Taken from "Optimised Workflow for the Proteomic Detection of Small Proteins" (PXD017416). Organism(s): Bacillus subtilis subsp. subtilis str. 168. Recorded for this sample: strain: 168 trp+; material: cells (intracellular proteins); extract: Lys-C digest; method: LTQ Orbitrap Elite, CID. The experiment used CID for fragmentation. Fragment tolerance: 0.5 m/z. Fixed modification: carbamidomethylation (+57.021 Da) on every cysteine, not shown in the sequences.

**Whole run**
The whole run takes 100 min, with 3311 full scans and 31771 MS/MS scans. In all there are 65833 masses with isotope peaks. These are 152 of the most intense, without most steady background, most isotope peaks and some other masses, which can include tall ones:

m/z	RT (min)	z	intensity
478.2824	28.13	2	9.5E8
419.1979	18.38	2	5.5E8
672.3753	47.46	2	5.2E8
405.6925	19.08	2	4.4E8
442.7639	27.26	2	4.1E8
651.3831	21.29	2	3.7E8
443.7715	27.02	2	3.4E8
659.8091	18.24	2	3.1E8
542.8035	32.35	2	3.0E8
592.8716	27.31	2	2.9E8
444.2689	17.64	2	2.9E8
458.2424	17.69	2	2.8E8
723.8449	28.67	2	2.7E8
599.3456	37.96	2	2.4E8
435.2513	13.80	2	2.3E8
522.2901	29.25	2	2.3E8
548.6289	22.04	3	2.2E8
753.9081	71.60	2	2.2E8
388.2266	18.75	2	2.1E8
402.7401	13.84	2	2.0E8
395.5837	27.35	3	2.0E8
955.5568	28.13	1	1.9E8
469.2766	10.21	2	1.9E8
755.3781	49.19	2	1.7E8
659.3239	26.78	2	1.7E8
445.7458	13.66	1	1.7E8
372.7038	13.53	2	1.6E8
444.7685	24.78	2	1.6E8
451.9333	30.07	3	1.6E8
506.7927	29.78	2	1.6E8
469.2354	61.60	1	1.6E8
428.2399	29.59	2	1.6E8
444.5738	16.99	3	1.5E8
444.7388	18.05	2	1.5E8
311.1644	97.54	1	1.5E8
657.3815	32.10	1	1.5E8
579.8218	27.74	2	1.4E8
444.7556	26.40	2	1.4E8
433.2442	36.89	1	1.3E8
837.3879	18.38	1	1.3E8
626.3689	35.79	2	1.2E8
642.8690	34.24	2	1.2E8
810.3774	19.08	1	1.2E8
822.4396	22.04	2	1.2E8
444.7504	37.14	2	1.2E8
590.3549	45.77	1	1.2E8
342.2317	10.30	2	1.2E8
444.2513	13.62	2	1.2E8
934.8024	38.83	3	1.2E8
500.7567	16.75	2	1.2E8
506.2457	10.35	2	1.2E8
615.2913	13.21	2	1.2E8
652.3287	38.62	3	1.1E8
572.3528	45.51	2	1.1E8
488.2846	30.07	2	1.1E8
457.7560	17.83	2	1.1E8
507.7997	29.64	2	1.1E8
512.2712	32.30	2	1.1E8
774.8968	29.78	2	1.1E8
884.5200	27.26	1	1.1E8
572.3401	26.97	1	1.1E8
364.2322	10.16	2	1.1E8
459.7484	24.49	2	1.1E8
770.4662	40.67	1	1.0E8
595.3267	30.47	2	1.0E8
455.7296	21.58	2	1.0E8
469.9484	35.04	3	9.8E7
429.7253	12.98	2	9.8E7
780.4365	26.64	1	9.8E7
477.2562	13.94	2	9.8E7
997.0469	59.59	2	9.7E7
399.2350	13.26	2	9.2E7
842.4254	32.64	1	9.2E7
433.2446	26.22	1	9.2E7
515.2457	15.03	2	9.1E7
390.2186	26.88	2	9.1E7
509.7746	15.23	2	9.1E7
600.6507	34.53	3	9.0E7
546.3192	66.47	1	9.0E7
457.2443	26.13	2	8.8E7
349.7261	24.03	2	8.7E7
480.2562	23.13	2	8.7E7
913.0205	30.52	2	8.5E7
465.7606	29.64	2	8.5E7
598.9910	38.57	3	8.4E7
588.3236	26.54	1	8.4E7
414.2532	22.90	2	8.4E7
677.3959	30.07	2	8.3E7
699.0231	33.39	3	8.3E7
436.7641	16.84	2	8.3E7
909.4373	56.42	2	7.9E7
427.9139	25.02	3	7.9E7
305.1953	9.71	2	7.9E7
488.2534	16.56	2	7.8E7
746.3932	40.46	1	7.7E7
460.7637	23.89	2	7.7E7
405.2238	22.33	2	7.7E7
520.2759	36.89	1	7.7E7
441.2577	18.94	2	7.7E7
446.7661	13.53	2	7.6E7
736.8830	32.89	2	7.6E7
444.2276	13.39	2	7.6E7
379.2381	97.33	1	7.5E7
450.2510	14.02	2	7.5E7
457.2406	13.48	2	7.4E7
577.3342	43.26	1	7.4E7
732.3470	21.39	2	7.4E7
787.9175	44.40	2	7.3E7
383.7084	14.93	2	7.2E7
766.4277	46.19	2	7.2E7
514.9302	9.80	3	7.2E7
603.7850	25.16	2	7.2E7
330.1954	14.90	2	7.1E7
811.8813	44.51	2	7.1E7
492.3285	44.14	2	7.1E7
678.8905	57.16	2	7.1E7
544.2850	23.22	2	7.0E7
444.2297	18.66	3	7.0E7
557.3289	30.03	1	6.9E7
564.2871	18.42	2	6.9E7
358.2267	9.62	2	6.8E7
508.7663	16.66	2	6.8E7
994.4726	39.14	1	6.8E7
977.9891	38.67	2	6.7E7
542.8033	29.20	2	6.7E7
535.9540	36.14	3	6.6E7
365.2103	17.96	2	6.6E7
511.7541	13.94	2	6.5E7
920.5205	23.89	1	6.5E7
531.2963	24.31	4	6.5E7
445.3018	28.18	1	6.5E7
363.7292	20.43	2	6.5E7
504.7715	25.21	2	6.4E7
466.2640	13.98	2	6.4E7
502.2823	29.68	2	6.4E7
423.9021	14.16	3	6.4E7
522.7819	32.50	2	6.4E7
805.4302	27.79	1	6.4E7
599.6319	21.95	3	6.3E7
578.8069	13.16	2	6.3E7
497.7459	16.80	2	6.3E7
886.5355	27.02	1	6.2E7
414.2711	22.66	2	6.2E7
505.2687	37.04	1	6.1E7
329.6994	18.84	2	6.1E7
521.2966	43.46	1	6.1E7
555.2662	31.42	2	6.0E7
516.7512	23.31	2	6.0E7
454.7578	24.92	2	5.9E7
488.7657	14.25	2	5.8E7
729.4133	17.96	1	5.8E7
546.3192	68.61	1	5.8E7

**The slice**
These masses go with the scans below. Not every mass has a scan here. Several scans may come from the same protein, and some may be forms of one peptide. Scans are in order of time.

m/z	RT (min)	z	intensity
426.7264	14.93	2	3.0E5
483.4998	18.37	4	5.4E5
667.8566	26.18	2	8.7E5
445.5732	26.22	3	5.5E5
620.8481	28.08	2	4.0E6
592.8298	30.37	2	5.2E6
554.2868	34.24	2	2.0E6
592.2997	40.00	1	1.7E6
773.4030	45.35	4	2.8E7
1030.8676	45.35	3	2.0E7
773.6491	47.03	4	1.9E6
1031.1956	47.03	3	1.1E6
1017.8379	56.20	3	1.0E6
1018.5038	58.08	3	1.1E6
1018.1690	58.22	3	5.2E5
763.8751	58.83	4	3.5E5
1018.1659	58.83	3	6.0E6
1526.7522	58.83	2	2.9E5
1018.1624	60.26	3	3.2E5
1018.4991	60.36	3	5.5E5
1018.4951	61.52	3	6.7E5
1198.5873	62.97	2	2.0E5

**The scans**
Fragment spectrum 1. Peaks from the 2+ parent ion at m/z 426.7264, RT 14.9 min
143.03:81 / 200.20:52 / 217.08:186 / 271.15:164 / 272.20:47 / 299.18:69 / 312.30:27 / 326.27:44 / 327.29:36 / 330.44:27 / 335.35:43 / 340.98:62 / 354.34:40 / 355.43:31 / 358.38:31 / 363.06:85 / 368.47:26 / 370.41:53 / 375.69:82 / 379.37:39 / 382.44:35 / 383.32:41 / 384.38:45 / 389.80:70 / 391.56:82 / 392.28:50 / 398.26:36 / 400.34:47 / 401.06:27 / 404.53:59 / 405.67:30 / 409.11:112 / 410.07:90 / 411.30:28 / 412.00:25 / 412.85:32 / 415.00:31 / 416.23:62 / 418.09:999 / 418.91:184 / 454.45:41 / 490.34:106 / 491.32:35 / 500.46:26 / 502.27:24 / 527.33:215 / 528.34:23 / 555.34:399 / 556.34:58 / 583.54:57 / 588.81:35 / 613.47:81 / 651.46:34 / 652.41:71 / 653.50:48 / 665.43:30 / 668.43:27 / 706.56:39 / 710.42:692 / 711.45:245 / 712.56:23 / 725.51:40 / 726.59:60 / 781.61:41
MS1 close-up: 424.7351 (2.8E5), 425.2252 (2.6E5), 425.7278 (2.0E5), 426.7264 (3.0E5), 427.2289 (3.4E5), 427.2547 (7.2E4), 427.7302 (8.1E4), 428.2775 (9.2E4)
Assignments: b2 at 143.03, b3 at 200.20, b4 at 363.06, y7 2+ at 391.56, prec-H2O 2+ at 418.09, y4 at 490.34, y4 iso1 at 491.32, y6 at 710.42, y6 iso1 at 711.45
Assignment: AAGYTELK
Reliability: fairly high, 90%
Lower-ranked matches: none close
From: Bacilliredoxin BrxB (brxB, P54534)

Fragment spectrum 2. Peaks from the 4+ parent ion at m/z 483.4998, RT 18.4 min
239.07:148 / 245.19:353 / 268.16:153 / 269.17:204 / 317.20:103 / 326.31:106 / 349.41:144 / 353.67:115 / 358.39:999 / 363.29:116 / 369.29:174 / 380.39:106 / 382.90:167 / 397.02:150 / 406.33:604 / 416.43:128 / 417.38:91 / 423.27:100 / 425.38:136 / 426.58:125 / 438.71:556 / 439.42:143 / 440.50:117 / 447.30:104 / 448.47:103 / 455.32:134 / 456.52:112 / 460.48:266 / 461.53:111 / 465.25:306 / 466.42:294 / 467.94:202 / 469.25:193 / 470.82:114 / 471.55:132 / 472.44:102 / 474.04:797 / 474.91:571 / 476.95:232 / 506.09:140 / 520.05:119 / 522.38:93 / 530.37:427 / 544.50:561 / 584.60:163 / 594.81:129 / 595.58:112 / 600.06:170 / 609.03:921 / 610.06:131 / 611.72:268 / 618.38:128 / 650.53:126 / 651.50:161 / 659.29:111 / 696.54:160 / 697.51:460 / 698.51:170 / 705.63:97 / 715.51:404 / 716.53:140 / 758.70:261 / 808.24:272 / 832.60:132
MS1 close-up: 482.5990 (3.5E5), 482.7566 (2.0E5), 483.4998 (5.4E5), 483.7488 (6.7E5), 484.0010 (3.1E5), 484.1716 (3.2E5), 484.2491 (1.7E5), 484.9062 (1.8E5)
Assignments: y3 at 317.20, b5 2+ at 326.31, y7 2+ at 358.39, b6 2+ at 382.90, b10 3+ at 406.33, y4 at 416.43, b11 3+ at 438.71, b7 2+ at 447.30, y10 2+ at 520.05, b4 at 522.38, b9 2+ at 544.50, y11 2+ at 584.60, b10 2+ at 609.03, y6 at 618.38, y13 2+ at 705.63, y7 at 715.51, y7 iso1 at 716.53
Assignment: VERHEIEGHEPMAVVAK
Reliability: high, 99%
Lower-ranked matches: none close
From: Bacilliredoxin BrxB (brxB, P54534)

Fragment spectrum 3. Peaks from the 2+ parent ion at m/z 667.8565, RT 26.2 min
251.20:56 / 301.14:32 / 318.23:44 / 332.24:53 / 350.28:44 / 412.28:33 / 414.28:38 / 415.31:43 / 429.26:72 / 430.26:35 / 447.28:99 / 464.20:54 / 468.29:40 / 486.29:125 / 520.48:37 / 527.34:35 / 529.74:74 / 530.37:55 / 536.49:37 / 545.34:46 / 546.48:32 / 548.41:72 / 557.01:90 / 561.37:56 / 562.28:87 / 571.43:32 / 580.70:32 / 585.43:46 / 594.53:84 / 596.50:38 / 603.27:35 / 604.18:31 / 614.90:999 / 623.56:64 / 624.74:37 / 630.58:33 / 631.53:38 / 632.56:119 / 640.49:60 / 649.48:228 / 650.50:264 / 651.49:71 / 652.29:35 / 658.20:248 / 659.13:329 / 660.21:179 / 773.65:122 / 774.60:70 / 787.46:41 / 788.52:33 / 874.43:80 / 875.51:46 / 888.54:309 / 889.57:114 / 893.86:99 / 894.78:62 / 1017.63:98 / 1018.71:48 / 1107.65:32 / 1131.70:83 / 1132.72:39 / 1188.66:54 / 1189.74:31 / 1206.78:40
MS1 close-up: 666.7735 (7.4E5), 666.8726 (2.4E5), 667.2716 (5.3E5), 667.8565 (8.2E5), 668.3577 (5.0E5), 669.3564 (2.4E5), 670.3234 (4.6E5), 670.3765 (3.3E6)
Assignments: y3-NH3 at 301.14, y3 at 318.23, b4 at 414.28, y4-H2O at 429.26, y4 at 447.28, b5 at 561.37, y5 at 562.28, y11 2+ at 632.56, prec-H2O 2+ at 659.13, b7 at 773.65, b8 at 888.54, b8 iso1 at 889.57, b9 at 1017.63, b9 iso1 at 1018.71, y10 at 1107.65, b10 at 1131.70, b10 iso1 at 1132.72, b11 at 1188.66, b11 iso1 at 1189.74
Assignment: ARSVFVLDENGK
Reliability: high, 99%
Lower-ranked matches: none close
From: Thiol peroxidase (tpx, P80864)

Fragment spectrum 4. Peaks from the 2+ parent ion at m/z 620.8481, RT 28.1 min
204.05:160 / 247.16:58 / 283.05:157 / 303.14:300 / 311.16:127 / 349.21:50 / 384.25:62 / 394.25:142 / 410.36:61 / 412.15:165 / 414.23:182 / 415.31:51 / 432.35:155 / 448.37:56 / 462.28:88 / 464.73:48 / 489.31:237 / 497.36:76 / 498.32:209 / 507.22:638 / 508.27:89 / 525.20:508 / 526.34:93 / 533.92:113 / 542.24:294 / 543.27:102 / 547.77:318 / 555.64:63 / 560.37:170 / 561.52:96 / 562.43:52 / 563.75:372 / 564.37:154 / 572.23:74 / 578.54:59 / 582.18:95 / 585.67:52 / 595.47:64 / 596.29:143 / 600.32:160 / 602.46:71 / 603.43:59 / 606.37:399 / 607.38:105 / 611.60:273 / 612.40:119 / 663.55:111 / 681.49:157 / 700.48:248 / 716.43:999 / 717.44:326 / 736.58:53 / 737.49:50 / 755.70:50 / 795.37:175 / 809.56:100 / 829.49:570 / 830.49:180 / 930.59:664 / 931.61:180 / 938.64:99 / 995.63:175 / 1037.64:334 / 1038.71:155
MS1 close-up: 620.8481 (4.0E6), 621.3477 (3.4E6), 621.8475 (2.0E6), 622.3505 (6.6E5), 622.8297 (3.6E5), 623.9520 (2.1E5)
Assignments: -
Assignment: unknown

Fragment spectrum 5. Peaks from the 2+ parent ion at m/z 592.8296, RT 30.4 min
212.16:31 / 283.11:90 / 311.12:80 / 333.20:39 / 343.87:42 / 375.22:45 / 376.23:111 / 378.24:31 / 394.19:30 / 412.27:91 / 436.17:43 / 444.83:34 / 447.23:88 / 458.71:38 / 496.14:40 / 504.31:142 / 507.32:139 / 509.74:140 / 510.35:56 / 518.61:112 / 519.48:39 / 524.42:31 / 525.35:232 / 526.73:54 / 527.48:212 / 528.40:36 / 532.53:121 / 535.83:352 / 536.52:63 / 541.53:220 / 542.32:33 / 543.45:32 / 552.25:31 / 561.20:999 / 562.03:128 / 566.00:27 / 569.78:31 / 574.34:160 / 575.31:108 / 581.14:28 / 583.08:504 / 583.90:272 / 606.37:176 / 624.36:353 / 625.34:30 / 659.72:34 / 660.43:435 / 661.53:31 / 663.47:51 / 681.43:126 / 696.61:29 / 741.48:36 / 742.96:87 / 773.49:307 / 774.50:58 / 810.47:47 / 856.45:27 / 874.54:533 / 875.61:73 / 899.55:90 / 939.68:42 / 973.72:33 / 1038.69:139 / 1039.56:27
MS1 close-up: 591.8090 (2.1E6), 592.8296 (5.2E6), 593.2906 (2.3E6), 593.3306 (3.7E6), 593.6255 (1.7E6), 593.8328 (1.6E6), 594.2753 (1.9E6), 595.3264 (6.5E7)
Assignments: b3 at 212.16, b4 at 311.12, y3 at 375.22, b5-H2O at 394.19, b5 at 412.27, y4 at 504.31, b6-H2O at 507.32, b6 at 525.35, y10 2+ at 535.83, y5 at 561.20, y5 iso1 at 562.03, b7-H2O at 606.37, b7 at 624.36, b7 iso1 at 625.34, y6 at 660.43, y6 iso1 at 661.53, b8-H2O at 663.47, b8 at 681.43, y7 at 773.49, y7 iso1 at 774.50, b9 at 810.47, y8-H2O at 856.45, y8 at 874.54, y8 iso1 at 875.61, y9 at 973.72, b11 at 1038.69, b11 iso1 at 1039.56
Assignment: GGPVTLVGQ[+0.9840]EVK
Reliability: high, 99%
Lower-ranked matches: none close
From: Thiol peroxidase (tpx, P80864)

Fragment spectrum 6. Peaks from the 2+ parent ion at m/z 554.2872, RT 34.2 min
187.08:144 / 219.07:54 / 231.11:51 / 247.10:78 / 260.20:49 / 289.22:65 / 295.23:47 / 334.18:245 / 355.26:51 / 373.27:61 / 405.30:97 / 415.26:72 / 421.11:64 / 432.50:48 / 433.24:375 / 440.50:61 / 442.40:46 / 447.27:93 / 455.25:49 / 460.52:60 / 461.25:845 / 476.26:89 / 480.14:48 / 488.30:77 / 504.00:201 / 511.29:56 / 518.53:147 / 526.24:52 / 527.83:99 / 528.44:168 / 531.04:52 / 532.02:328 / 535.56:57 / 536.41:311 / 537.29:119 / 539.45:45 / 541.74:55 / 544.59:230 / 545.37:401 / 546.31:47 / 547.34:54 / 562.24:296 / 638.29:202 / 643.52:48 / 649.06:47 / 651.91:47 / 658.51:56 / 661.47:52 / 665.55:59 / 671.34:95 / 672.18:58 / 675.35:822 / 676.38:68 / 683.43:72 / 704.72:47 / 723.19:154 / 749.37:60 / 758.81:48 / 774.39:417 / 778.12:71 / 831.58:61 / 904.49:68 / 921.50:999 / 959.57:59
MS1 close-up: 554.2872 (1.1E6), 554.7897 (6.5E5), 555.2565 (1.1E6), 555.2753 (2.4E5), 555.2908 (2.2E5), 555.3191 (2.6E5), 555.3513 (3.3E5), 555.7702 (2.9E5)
Relative to scan 3, the neutral mass is about 227.14 Da lighter. Recurring here: that scan's y4 and y5. Moved by the same mass: that scan's b4 to 187.08 (b2 here), b5 to 334.18 (b3 here), b8 to 661.47 (b6 here).
Assignments: b2 at 187.08, b3 at 334.18, a4 at 405.30, b4-H2O at 415.26, b4 at 433.24, y4 at 447.27, y8 2+ at 461.25, b5-H2O at 528.44, prec-H2O 2+ at 545.37, y5 at 562.24, b6 at 661.47, y6 at 675.35, y6 iso1 at 676.38, y7 at 774.39, y8 at 921.50
Assignment: SVFVLDENGK
Reliability: high, 99%
Lower-ranked matches: none close
From: Thiol peroxidase (tpx, P80864)

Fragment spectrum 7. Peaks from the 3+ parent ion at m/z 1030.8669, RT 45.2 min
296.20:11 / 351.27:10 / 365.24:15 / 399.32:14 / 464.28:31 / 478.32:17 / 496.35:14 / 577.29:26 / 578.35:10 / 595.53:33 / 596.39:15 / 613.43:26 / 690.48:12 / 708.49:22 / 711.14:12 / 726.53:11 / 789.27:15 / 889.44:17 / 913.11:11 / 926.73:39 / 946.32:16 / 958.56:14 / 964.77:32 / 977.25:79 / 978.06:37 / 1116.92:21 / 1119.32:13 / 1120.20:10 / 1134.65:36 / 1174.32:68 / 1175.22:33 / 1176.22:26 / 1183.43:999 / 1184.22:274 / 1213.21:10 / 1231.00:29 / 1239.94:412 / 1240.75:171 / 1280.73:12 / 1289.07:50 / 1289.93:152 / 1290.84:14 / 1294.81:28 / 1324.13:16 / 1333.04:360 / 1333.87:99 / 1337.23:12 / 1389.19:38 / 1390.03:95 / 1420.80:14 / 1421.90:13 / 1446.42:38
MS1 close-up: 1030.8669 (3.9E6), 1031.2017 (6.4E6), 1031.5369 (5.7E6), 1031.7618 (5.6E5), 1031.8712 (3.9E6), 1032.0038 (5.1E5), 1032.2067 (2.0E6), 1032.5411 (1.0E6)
Assignments: b6-H2O at 595.53, b6-H2O iso1 at 596.39, b6 at 613.43, b7-H2O at 708.49, y8 at 964.77, y20 2+ at 1134.65, y21-H2O 2+ at 1174.32, y21 2+ at 1183.43, y22-H2O 2+ at 1231.00, y22 2+ or b12 at 1239.94, y24 2+ at 1333.04, y25 2+ at 1389.19
Assignment: VTIISVIPSIDTGVCDAQTRRFNEEAAK
Reliability: fairly high, 90%
Lower-ranked matches: none close
From: Thiol peroxidase (tpx, P80864)

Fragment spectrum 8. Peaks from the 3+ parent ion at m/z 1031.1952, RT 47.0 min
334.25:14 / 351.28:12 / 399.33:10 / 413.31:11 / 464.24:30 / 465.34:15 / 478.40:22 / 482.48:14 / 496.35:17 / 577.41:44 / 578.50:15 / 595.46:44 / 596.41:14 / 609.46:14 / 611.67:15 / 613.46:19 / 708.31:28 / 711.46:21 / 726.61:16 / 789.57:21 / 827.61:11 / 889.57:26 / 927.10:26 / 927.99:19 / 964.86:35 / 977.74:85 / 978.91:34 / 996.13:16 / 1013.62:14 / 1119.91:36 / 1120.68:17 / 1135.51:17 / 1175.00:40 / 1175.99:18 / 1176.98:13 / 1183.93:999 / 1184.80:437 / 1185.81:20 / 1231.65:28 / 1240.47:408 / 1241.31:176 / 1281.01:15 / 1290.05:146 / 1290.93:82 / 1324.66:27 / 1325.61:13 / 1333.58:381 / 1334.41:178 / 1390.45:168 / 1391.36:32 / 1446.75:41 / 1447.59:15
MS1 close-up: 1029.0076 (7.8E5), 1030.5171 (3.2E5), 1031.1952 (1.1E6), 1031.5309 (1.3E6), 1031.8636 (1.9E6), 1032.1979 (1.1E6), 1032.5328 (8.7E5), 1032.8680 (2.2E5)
Assignments: b6-H2O at 595.46, b6-H2O iso1 at 596.41, y12 2+ at 711.46, y21 3+ at 789.57, y17 2+ at 977.74, y21 2+ at 1183.93, y22 2+ at 1240.47, y23 2+ at 1290.05, y24 2+ at 1333.58
Assignment: VTIISVIPSIDTGVCDAQTRRFN[+0.9840]EEAAK
Reliability: very low, 35%
Lower-ranked matches: VTIISVIPSIDTGVCDAQ[+0.9840]TRRFNEEAAK (very low, 25%); VTIISVIPSIDTGVCDAQTR[+0.9840]RFNEEAAK (very low, 15%)
The fragments leave the site open.
From: Thiol peroxidase (tpx, P80864), if the peptide is right

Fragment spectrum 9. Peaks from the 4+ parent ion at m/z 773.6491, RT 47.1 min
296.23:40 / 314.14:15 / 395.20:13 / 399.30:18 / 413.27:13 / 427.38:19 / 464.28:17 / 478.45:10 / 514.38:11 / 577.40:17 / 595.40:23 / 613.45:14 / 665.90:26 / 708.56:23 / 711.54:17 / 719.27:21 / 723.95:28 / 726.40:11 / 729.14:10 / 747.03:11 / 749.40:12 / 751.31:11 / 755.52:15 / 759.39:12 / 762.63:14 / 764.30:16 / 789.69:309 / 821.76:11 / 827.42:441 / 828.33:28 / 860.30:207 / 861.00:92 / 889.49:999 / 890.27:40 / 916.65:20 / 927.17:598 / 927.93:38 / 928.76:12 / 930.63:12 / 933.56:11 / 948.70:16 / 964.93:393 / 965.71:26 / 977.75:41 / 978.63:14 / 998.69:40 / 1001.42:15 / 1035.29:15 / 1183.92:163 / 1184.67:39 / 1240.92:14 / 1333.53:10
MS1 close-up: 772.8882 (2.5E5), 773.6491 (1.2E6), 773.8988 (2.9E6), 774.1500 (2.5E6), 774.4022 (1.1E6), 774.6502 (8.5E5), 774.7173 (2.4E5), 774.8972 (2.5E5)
Assignments: b3-H2O at 296.23, b6-H2O at 595.40, b7-H2O at 708.56, y21 3+ at 789.69, y22 3+ or b16-H2O 2+ at 827.42, y23 3+ at 860.30, y24 3+ or y15-H2O 2+ at 889.49, y16 2+ at 927.17, y26 3+ at 964.93, y21 2+ at 1183.92
Assignment: VTIISVIPSIDTGVCDAQTRRFN[+0.9840]EEAAK
Reliability: very low, 35%
Lower-ranked matches: VTIISVIPSIDTGVCDAQTRR[+0.9840]FNEEAAK (very low, 20%); VTIISVIPSIDTGVCDAQ[+0.9840]TRRFNEEAAK (very low, 20%); VTIISVIPSIDTGVCDAQTR[+0.9840]RFNEEAAK (very low, 10%)
The fragments leave the site open.
From: Thiol peroxidase (tpx, P80864)

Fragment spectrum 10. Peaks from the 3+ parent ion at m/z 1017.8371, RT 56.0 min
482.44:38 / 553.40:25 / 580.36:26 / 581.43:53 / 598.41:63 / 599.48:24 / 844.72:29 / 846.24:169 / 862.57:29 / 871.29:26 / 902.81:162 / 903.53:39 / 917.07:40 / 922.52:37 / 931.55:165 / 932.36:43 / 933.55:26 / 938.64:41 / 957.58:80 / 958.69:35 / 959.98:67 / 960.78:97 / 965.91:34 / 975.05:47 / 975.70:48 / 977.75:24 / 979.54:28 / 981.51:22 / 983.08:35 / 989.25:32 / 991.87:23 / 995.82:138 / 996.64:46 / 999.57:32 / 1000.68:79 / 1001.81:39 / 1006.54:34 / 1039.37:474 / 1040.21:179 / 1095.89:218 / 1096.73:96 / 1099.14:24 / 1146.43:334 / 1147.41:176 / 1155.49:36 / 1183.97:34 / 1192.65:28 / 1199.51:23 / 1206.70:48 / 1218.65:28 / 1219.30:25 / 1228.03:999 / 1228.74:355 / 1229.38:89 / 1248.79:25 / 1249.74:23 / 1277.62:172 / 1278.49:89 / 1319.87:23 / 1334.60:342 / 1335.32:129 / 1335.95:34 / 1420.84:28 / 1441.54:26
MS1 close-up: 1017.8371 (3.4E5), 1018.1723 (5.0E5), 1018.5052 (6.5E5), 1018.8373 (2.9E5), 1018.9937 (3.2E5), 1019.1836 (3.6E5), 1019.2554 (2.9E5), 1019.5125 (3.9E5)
Assignments: b6-H2O at 580.36, b6 at 598.41, b6 iso1 at 599.48, y15 2+ at 846.24, b8 at 862.57, y16 2+ or b17 2+ at 902.81, b18 2+ at 938.64, b9-H2O at 957.58, b9-H2O iso1 at 958.69, y17 2+ at 959.98, b9 at 975.70, y18 2+ at 995.82, y19 2+ at 1039.37, y20 2+ at 1095.89, y21 2+ at 1146.43, y22 2+ at 1228.03, b12 at 1248.79, b12 iso1 at 1249.74, y23 2+ at 1277.62, y24 2+ at 1334.60
Assignment: LGDVNVYTISADLPFAQARWCGANGIDK
Reliability: fairly high, 90%
Lower-ranked matches: none close
From: Thiol peroxidase (tpx, P80864)

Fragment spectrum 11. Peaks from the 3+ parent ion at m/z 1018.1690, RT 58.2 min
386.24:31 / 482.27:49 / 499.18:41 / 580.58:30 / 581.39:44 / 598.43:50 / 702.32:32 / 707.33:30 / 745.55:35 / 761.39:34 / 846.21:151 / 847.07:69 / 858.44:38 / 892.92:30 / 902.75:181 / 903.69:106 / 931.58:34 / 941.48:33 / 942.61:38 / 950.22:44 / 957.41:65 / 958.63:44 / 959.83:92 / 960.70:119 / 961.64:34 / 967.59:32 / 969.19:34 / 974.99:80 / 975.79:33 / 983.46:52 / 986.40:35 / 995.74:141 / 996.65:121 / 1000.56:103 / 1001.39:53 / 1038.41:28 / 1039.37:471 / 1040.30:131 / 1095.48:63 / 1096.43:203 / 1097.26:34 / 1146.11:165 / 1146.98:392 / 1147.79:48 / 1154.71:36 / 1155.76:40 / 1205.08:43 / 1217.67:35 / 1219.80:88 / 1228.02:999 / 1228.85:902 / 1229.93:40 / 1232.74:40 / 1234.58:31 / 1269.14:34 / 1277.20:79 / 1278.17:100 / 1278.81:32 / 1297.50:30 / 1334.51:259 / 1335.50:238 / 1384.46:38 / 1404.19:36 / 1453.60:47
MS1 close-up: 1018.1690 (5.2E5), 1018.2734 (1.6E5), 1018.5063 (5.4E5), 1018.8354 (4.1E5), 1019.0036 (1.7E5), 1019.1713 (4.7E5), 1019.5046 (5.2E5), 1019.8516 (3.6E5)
Relative to scan 10, this peptide measures about 1.00 Da heavier. Recurring here: that scan's b6, y18 2+, y19 2+, y22 2+ and y24 2+.
Assignments: b5-NH3 at 482.27, b5 at 499.18, b6-NH3 at 581.39, b6 at 598.43, b7 at 761.39, y15 2+ or y23-H2O 3+ at 846.21, y16 2+ or b17 2+ at 902.75, b9-H2O at 957.41, y17 2+ at 960.70, y18 2+ at 995.74, y19 2+ at 1039.37, y20 2+ at 1096.43, y21 2+ at 1146.98, y22 2+ at 1228.02, y24 2+ at 1334.51, y25 2+ at 1384.46, b27 2+ at 1453.60
Assignment: LGDVNVYTISADLPFAQARWCGAN[+0.9840]GIDK
Reliability: low, 55%
Lower-ranked matches: LGDVNVYTISADLPFAQ[+0.9840]ARWCGANGIDK (very low, 10%); LGDVNVYTISADLPFAQARWCGANGIDK selected as M+1 (very low, 5%)
From: Thiol peroxidase (tpx, P80864), if the peptide is right

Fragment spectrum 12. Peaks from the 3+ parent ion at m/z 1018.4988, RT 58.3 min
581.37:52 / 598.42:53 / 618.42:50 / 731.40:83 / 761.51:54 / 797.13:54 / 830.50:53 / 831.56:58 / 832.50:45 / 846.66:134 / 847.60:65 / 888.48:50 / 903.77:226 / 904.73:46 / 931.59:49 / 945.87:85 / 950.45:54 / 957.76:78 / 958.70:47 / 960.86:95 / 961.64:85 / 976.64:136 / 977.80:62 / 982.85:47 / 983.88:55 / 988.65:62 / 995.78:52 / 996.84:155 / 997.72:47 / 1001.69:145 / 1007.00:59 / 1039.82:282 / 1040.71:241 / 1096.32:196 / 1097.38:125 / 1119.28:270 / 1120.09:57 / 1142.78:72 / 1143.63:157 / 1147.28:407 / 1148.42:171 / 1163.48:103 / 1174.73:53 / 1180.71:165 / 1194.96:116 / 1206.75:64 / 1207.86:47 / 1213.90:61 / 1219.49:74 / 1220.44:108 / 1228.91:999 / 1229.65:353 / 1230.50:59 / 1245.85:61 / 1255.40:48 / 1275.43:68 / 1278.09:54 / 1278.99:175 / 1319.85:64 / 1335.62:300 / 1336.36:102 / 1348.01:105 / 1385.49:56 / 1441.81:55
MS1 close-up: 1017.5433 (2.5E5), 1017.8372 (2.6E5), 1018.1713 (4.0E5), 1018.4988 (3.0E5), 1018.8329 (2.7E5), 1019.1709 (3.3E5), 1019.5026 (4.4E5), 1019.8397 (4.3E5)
Compared with scan 10, this peptide measures about 1.99 Da heavier. Shared peaks include scan 10's b6, y19 2+ and y23 2+.
Assignments: b6-NH3 at 581.37, b6 at 598.42, y6 at 618.42, y20 3+ at 731.40, b7 at 761.51, y15 2+ or y23-H2O 3+ at 846.66, y16 2+ or b17 2+ at 903.77, y17 2+ at 960.86, y18 2+ at 996.84, y19 2+ at 1039.82, y21 2+ at 1147.28, y22 2+ at 1228.91, y23 2+ at 1278.09, y24 2+ at 1335.62
Assignment: LGDVNVYTISADLPFAQ[+0.9840]ARWCGAN[+0.9840]GIDK
Reliability: medium, 75%
Lower-ranked matches: none close
From: Thiol peroxidase (tpx, P80864), if the peptide is right

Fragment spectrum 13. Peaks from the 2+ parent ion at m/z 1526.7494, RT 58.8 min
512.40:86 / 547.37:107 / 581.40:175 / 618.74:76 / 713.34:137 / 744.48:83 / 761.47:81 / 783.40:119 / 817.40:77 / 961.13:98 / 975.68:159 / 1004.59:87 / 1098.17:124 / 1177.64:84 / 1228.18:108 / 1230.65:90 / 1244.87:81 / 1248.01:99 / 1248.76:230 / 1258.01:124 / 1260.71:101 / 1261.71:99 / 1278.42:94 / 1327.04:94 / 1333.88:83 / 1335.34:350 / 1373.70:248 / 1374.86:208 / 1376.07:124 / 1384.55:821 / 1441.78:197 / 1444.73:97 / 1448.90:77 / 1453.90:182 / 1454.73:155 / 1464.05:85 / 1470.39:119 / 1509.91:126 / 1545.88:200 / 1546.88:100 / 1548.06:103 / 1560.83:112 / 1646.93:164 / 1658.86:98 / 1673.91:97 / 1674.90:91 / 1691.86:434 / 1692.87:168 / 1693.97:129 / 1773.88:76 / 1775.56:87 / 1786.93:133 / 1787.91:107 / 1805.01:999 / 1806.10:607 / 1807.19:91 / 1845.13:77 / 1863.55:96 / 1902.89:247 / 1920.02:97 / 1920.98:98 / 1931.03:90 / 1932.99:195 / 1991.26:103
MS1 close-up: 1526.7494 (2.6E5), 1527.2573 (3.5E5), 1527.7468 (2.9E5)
Assignments: y5 at 547.37, b6-NH3 at 581.40, b7-NH3 at 744.48, b7 at 761.47, y8-H2O at 817.40, b9 at 975.68, y9-NH3 at 1004.59, y10 at 1177.64, y22 2+ at 1228.18, y11-H2O or b12-H2O at 1230.65, b12 or y11 at 1248.76, a13 at 1333.88, y25 2+ at 1384.55, y26 2+ or b14-NH3 at 1441.78, b27 2+ at 1453.90, y27 2+ at 1470.39, b16-H2O at 1658.86, y15-H2O at 1673.91, y15 at 1691.86, y15 iso1 at 1692.87, b17-H2O or y16-H2O at 1786.93, y16 at 1805.01, y16 iso1 at 1806.10, y17 at 1920.02, y17 iso1 at 1920.98
Assignment: LGDVNVYTISADLPFAQARWCGAN[+0.9840]GIDK
Reliability: low, 60%
Lower-ranked matches: LGDVNVYTISADLPFAQ[+0.9840]ARWCGANGIDK (very low, 25%)
The fragments leave the site open.
From: Thiol peroxidase (tpx, P80864)

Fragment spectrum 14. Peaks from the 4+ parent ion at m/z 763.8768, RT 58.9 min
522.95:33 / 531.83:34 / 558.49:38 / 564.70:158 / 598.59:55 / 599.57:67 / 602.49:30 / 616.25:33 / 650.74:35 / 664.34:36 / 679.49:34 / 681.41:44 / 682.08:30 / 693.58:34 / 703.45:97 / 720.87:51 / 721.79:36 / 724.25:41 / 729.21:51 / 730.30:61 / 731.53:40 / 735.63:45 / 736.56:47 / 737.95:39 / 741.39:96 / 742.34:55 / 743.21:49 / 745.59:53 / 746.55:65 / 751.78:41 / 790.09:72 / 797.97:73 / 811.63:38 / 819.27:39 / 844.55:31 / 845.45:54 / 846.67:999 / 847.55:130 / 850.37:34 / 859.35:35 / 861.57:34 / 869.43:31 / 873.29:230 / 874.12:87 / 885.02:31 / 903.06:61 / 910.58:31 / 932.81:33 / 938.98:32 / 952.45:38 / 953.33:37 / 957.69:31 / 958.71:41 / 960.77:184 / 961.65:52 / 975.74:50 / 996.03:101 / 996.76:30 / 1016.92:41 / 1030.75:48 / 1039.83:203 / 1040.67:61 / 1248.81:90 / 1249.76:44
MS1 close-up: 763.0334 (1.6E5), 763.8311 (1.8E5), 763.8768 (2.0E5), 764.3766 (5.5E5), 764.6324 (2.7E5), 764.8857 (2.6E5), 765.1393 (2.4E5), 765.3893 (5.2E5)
Relative to scan 10, this peptide measures about 0.99 Da heavier. The peaks in common include that scan's b12, y15 2+, y18 2+ and y19 2+.
Assignments: y15 3+ at 564.70, y15 2+ at 846.67, y17 2+ at 960.77, y18 2+ at 996.03, y19 2+ at 1039.83, b12 at 1248.81, b12 iso1 at 1249.76
Assignment: LGDVNVYTISADLPFAQ[+0.9840]ARWCGANGIDK
Reliability: low, 50%
Lower-ranked matches: LGDVNVYTISADLPFAQARWCGAN[+0.9840]GIDK (very low, 35%)
The fragments leave the site open.
From: Thiol peroxidase (tpx, P80864)

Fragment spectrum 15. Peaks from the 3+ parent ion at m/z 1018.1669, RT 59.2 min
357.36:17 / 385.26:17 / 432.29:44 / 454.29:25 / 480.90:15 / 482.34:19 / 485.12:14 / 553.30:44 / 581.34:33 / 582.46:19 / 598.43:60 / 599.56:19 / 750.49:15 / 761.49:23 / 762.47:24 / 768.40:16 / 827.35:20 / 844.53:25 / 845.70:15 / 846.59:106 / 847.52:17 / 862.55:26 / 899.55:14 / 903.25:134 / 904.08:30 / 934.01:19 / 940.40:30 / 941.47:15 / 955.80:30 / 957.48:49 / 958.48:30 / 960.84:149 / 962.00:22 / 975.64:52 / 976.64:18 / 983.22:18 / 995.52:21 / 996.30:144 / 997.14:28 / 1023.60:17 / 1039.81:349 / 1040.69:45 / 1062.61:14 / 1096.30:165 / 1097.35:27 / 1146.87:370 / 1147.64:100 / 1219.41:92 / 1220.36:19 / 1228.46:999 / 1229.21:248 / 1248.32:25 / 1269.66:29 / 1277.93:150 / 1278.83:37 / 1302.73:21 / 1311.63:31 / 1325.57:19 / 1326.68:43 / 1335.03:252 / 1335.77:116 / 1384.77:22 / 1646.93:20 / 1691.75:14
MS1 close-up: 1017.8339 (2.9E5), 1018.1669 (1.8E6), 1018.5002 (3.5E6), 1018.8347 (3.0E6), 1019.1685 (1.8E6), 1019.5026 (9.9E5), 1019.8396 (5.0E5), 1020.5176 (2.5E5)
Against scan 10, the neutral mass is about 0.99 Da heavier. Shared peaks include scan 10's y15 2+, y18 2+, y19 2+, y20 2+, y21 2+, y22 2+, y23 2+ and y24 2+.
Assignments: y4 at 432.29, b6-NH3 at 581.34, b6 at 598.43, b6 iso1 at 599.56, b7 at 761.49, b8-H2O at 844.53, b8-H2O iso1 at 845.70, y15 2+ at 846.59, b8 at 862.55, y16 2+ or b17 2+ at 903.25, b9-H2O at 957.48, y17 2+ at 960.84, b9 at 975.64, b9 iso1 at 976.64, y18 2+ at 996.30, y19 2+ at 1039.81, y20 2+ at 1096.30, y21 2+ at 1146.87, y22-H2O 2+ at 1219.41, y22 2+ at 1228.46, y23 2+ at 1277.93, y24 2+ at 1335.03
Assignment: LGDVNVYTISADLPFAQARWCGAN[+0.9840]GIDK
Reliability: medium, 70%
Lower-ranked matches: LGDVNVYTISADLPFAQ[+0.9840]ARWCGANGIDK (very low, 10%)
The fragments leave the site open.
From: Thiol peroxidase (tpx, P80864), if the peptide is right

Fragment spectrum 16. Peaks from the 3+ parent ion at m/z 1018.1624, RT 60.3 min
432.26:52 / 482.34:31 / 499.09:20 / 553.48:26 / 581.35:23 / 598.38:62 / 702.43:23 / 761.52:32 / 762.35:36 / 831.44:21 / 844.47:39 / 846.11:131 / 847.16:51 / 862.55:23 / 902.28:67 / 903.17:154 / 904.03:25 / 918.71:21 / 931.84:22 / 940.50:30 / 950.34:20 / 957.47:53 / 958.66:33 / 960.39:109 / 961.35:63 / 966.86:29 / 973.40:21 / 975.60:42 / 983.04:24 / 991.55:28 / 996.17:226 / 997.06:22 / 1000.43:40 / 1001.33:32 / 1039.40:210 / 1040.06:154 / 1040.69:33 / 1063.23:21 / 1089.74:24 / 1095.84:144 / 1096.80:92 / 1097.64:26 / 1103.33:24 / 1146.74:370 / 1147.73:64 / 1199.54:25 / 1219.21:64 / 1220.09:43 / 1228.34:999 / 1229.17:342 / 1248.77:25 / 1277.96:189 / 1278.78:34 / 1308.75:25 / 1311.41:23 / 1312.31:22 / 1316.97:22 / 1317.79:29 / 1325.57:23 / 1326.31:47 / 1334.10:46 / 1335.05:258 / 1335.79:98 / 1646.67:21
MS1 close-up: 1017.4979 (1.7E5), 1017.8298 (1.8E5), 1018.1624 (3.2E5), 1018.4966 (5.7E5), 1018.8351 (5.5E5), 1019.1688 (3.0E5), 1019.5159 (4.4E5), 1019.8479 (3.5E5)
Assignments: y4 at 432.26, b6-NH3 at 581.35, b6 at 598.38, b7 at 761.52, b8-H2O at 844.47, y15 2+ or y23-H2O 3+ at 846.11, b8 at 862.55, y16 2+ or b17 2+ at 903.17, b9-H2O at 957.47, b9-H2O iso1 at 958.66, y17 2+ at 960.39, b9 at 975.60, y18 2+ at 996.17, y19 2+ at 1039.40, y20 2+ at 1095.84, y21 2+ at 1146.74, y22 2+ at 1228.34, y23 2+ at 1277.96, b24 2+ at 1311.41, y24 2+ at 1335.05
Assignment: LGDVNVYTISADLPFAQARWCGAN[+0.9840]GIDK
Reliability: very low, 35%
Lower-ranked matches: none close
From: Thiol peroxidase (tpx, P80864), if the peptide is right

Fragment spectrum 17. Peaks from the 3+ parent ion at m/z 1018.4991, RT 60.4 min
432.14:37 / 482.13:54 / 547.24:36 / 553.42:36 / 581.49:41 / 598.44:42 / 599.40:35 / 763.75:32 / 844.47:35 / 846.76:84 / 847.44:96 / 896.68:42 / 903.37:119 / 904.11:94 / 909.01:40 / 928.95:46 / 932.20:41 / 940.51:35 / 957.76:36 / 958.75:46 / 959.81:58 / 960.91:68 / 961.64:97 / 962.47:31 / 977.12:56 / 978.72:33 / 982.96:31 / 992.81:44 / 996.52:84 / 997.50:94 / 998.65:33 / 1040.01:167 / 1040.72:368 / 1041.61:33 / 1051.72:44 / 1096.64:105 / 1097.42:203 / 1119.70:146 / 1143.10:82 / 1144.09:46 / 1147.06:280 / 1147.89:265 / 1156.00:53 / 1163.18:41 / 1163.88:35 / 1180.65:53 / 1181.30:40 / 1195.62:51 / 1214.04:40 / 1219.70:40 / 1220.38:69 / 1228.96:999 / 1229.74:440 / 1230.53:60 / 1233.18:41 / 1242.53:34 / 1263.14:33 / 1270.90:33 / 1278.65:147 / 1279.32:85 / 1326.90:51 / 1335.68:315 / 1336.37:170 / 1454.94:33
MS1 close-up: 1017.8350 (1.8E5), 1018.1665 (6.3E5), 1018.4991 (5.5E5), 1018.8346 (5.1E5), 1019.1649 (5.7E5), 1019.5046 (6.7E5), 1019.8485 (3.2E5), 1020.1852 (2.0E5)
Assignments: y4 at 432.14, b5-NH3 at 482.13, y5 at 547.24, b6 at 598.44, b8-H2O at 844.47, y15 2+ or y23-H2O 3+ at 846.76, y16 2+ or b17 2+ at 903.37, y17 2+ at 960.91, y18 2+ at 996.52, y19 2+ at 1040.01, y20 2+ at 1096.64, y21 2+ at 1147.06, y22 2+ at 1228.96
Assignment: LGDVNVYTISADLPFAQ[+0.9840]ARWCGAN[+0.9840]GIDK
Reliability: medium, 75%
Lower-ranked matches: none close
From: Thiol peroxidase (tpx, P80864), if the peptide is right

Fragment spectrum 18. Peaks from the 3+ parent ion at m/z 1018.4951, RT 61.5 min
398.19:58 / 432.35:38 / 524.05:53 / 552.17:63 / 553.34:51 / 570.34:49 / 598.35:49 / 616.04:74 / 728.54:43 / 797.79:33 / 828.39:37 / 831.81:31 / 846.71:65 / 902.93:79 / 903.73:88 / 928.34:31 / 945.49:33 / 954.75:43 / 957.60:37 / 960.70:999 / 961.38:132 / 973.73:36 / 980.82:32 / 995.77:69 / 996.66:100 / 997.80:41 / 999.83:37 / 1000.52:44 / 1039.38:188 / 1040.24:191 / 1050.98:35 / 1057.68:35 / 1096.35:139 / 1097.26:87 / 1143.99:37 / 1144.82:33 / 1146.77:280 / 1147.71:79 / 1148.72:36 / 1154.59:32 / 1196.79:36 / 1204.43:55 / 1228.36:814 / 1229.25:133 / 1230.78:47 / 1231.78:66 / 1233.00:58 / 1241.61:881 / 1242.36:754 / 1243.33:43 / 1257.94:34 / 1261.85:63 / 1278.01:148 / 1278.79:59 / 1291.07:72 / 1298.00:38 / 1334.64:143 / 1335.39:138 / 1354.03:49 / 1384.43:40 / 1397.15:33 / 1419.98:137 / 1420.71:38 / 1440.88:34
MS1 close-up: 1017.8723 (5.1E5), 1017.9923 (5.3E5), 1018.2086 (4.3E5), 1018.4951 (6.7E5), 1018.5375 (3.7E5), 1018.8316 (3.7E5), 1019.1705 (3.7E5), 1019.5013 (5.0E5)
Assignments: y4 at 432.35, b6 at 598.35, y16 2+ or b17 2+ at 903.73, b9-H2O at 957.60, y17 2+ at 960.70, y18 2+ at 996.66, y19 2+ at 1040.24, y20 2+ at 1096.35, y21 2+ at 1146.77, y22 2+ at 1228.36, y23 2+ at 1278.01, y24 2+ at 1335.39
Assignment: LGDVNVYTISADLPFAQ[+0.9840]ARWCGAN[+0.9840]GIDK
Reliability: low, 40%
Lower-ranked matches: LGDVNVYTISADLPFAQ[+0.9840]ARWCGANGIDK selected as M+1 (very low, 25%); LGDVN[+0.9840]VYTISADLPFAQARWCGAN[+0.9840]GIDK (very low, 10%)
From: Thiol peroxidase (tpx, P80864), if the peptide is right

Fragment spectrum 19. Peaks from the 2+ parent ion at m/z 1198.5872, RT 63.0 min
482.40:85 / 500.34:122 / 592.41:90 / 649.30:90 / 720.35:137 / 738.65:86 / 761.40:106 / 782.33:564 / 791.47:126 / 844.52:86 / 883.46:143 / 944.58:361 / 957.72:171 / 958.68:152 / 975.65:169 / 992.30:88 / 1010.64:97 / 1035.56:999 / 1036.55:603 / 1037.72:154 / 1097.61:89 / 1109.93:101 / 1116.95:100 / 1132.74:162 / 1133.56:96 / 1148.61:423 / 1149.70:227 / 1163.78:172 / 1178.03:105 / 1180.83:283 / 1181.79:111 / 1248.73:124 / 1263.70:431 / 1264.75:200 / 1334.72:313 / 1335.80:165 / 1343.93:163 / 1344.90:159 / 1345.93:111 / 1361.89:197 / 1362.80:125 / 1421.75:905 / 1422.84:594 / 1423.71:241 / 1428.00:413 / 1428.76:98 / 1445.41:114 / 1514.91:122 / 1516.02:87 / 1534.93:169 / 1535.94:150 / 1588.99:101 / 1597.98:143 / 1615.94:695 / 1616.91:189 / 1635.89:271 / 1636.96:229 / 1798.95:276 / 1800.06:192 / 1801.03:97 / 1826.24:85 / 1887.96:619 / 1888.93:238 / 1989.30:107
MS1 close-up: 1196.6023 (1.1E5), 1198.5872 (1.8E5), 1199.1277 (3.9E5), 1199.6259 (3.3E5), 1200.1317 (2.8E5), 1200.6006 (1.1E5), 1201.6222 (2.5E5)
Assignments: b5-NH3 at 482.40, y4 at 592.41, y5 at 720.35, b7 at 761.40, y6 at 791.47, b8-H2O at 844.52, b9-H2O at 957.72, b9 at 975.65, y8 at 1035.56, y8 iso1 at 1036.55, y9 at 1148.61, y9 iso1 at 1149.70, b12 at 1248.73, y10 at 1263.70, y10 iso1 at 1264.75, y11 at 1334.72, y11 iso1 at 1335.80, b13 at 1361.89, b13 iso1 at 1362.80, y12 at 1421.75, y12 iso1 at 1422.84, y13 at 1534.93, y13 iso1 at 1535.94, y14 at 1635.89, y14 iso1 at 1636.96, y15 at 1798.95, y15 iso1 at 1800.06
Assignment: LGDVNVYTISADLPFAQARWC
Reliability: high, 99%
Lower-ranked matches: none close
From: Thiol peroxidase (tpx, P80864)

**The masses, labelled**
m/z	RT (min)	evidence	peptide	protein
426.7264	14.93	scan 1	AAGYTELK	brxB
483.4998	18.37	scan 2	VERHEIEGHEPMAVVAK	brxB
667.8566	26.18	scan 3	ARSVFVLDENGK	tpx
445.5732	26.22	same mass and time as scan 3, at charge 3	ARSVFVLDENGK	tpx
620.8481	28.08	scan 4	unknown	-
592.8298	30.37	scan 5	GGPVTLVGQ[+0.9840]EVK	tpx
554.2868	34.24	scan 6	SVFVLDENGK	tpx
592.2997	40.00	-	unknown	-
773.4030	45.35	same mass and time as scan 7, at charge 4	VTIISVIPSIDTGVCDAQTRRFNEEAAK	tpx
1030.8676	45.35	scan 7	VTIISVIPSIDTGVCDAQTRRFNEEAAK	tpx
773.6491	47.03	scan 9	VTIISVIPSIDTGVCDAQTRRFN[+0.9840]EEAAK (site uncertain)	tpx
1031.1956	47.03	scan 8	VTIISVIPSIDTGVCDAQTRRFN[+0.9840]EEAAK (only a guess)	tpx, if the peptide is right
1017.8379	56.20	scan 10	LGDVNVYTISADLPFAQARWCGANGIDK	tpx
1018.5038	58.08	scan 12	LGDVNVYTISADLPFAQ[+0.9840]ARWCGAN[+0.9840]GIDK (uncertain)	tpx, if the peptide is right
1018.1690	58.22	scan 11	LGDVNVYTISADLPFAQARWCGAN[+0.9840]GIDK (uncertain)	tpx, if the peptide is right
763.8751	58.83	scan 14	LGDVNVYTISADLPFAQ[+0.9840]ARWCGANGIDK (site uncertain)	tpx
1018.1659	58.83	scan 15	LGDVNVYTISADLPFAQARWCGAN[+0.9840]GIDK (uncertain)	tpx, if the peptide is right
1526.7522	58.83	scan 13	LGDVNVYTISADLPFAQARWCGAN[+0.9840]GIDK (site uncertain)	tpx
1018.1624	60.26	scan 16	LGDVNVYTISADLPFAQARWCGAN[+0.9840]GIDK (only a guess)	tpx, if the peptide is right
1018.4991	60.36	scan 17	LGDVNVYTISADLPFAQ[+0.9840]ARWCGAN[+0.9840]GIDK (uncertain)	tpx, if the peptide is right
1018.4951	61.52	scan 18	LGDVNVYTISADLPFAQ[+0.9840]ARWCGAN[+0.9840]GIDK (only a guess)	tpx, if the peptide is right
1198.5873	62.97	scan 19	LGDVNVYTISADLPFAQARWC	tpx

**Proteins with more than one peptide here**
- Scans 1 and 2: 2 peptides of Bacilliredoxin BrxB (brxB, P54534). These scans cover residues 22-29 and 117-133 of its 145 residues.
- Scans 3, 5, 6, 7, 9, 10, 13, 14 and 19: 6 peptides of Thiol peroxidase (tpx, P80864). These scans cover residues 8-19, 46-101 and 128-139 of its 167 residues. Scans 8, 11, 12, 15, 16, 17 and 18 may belong here too.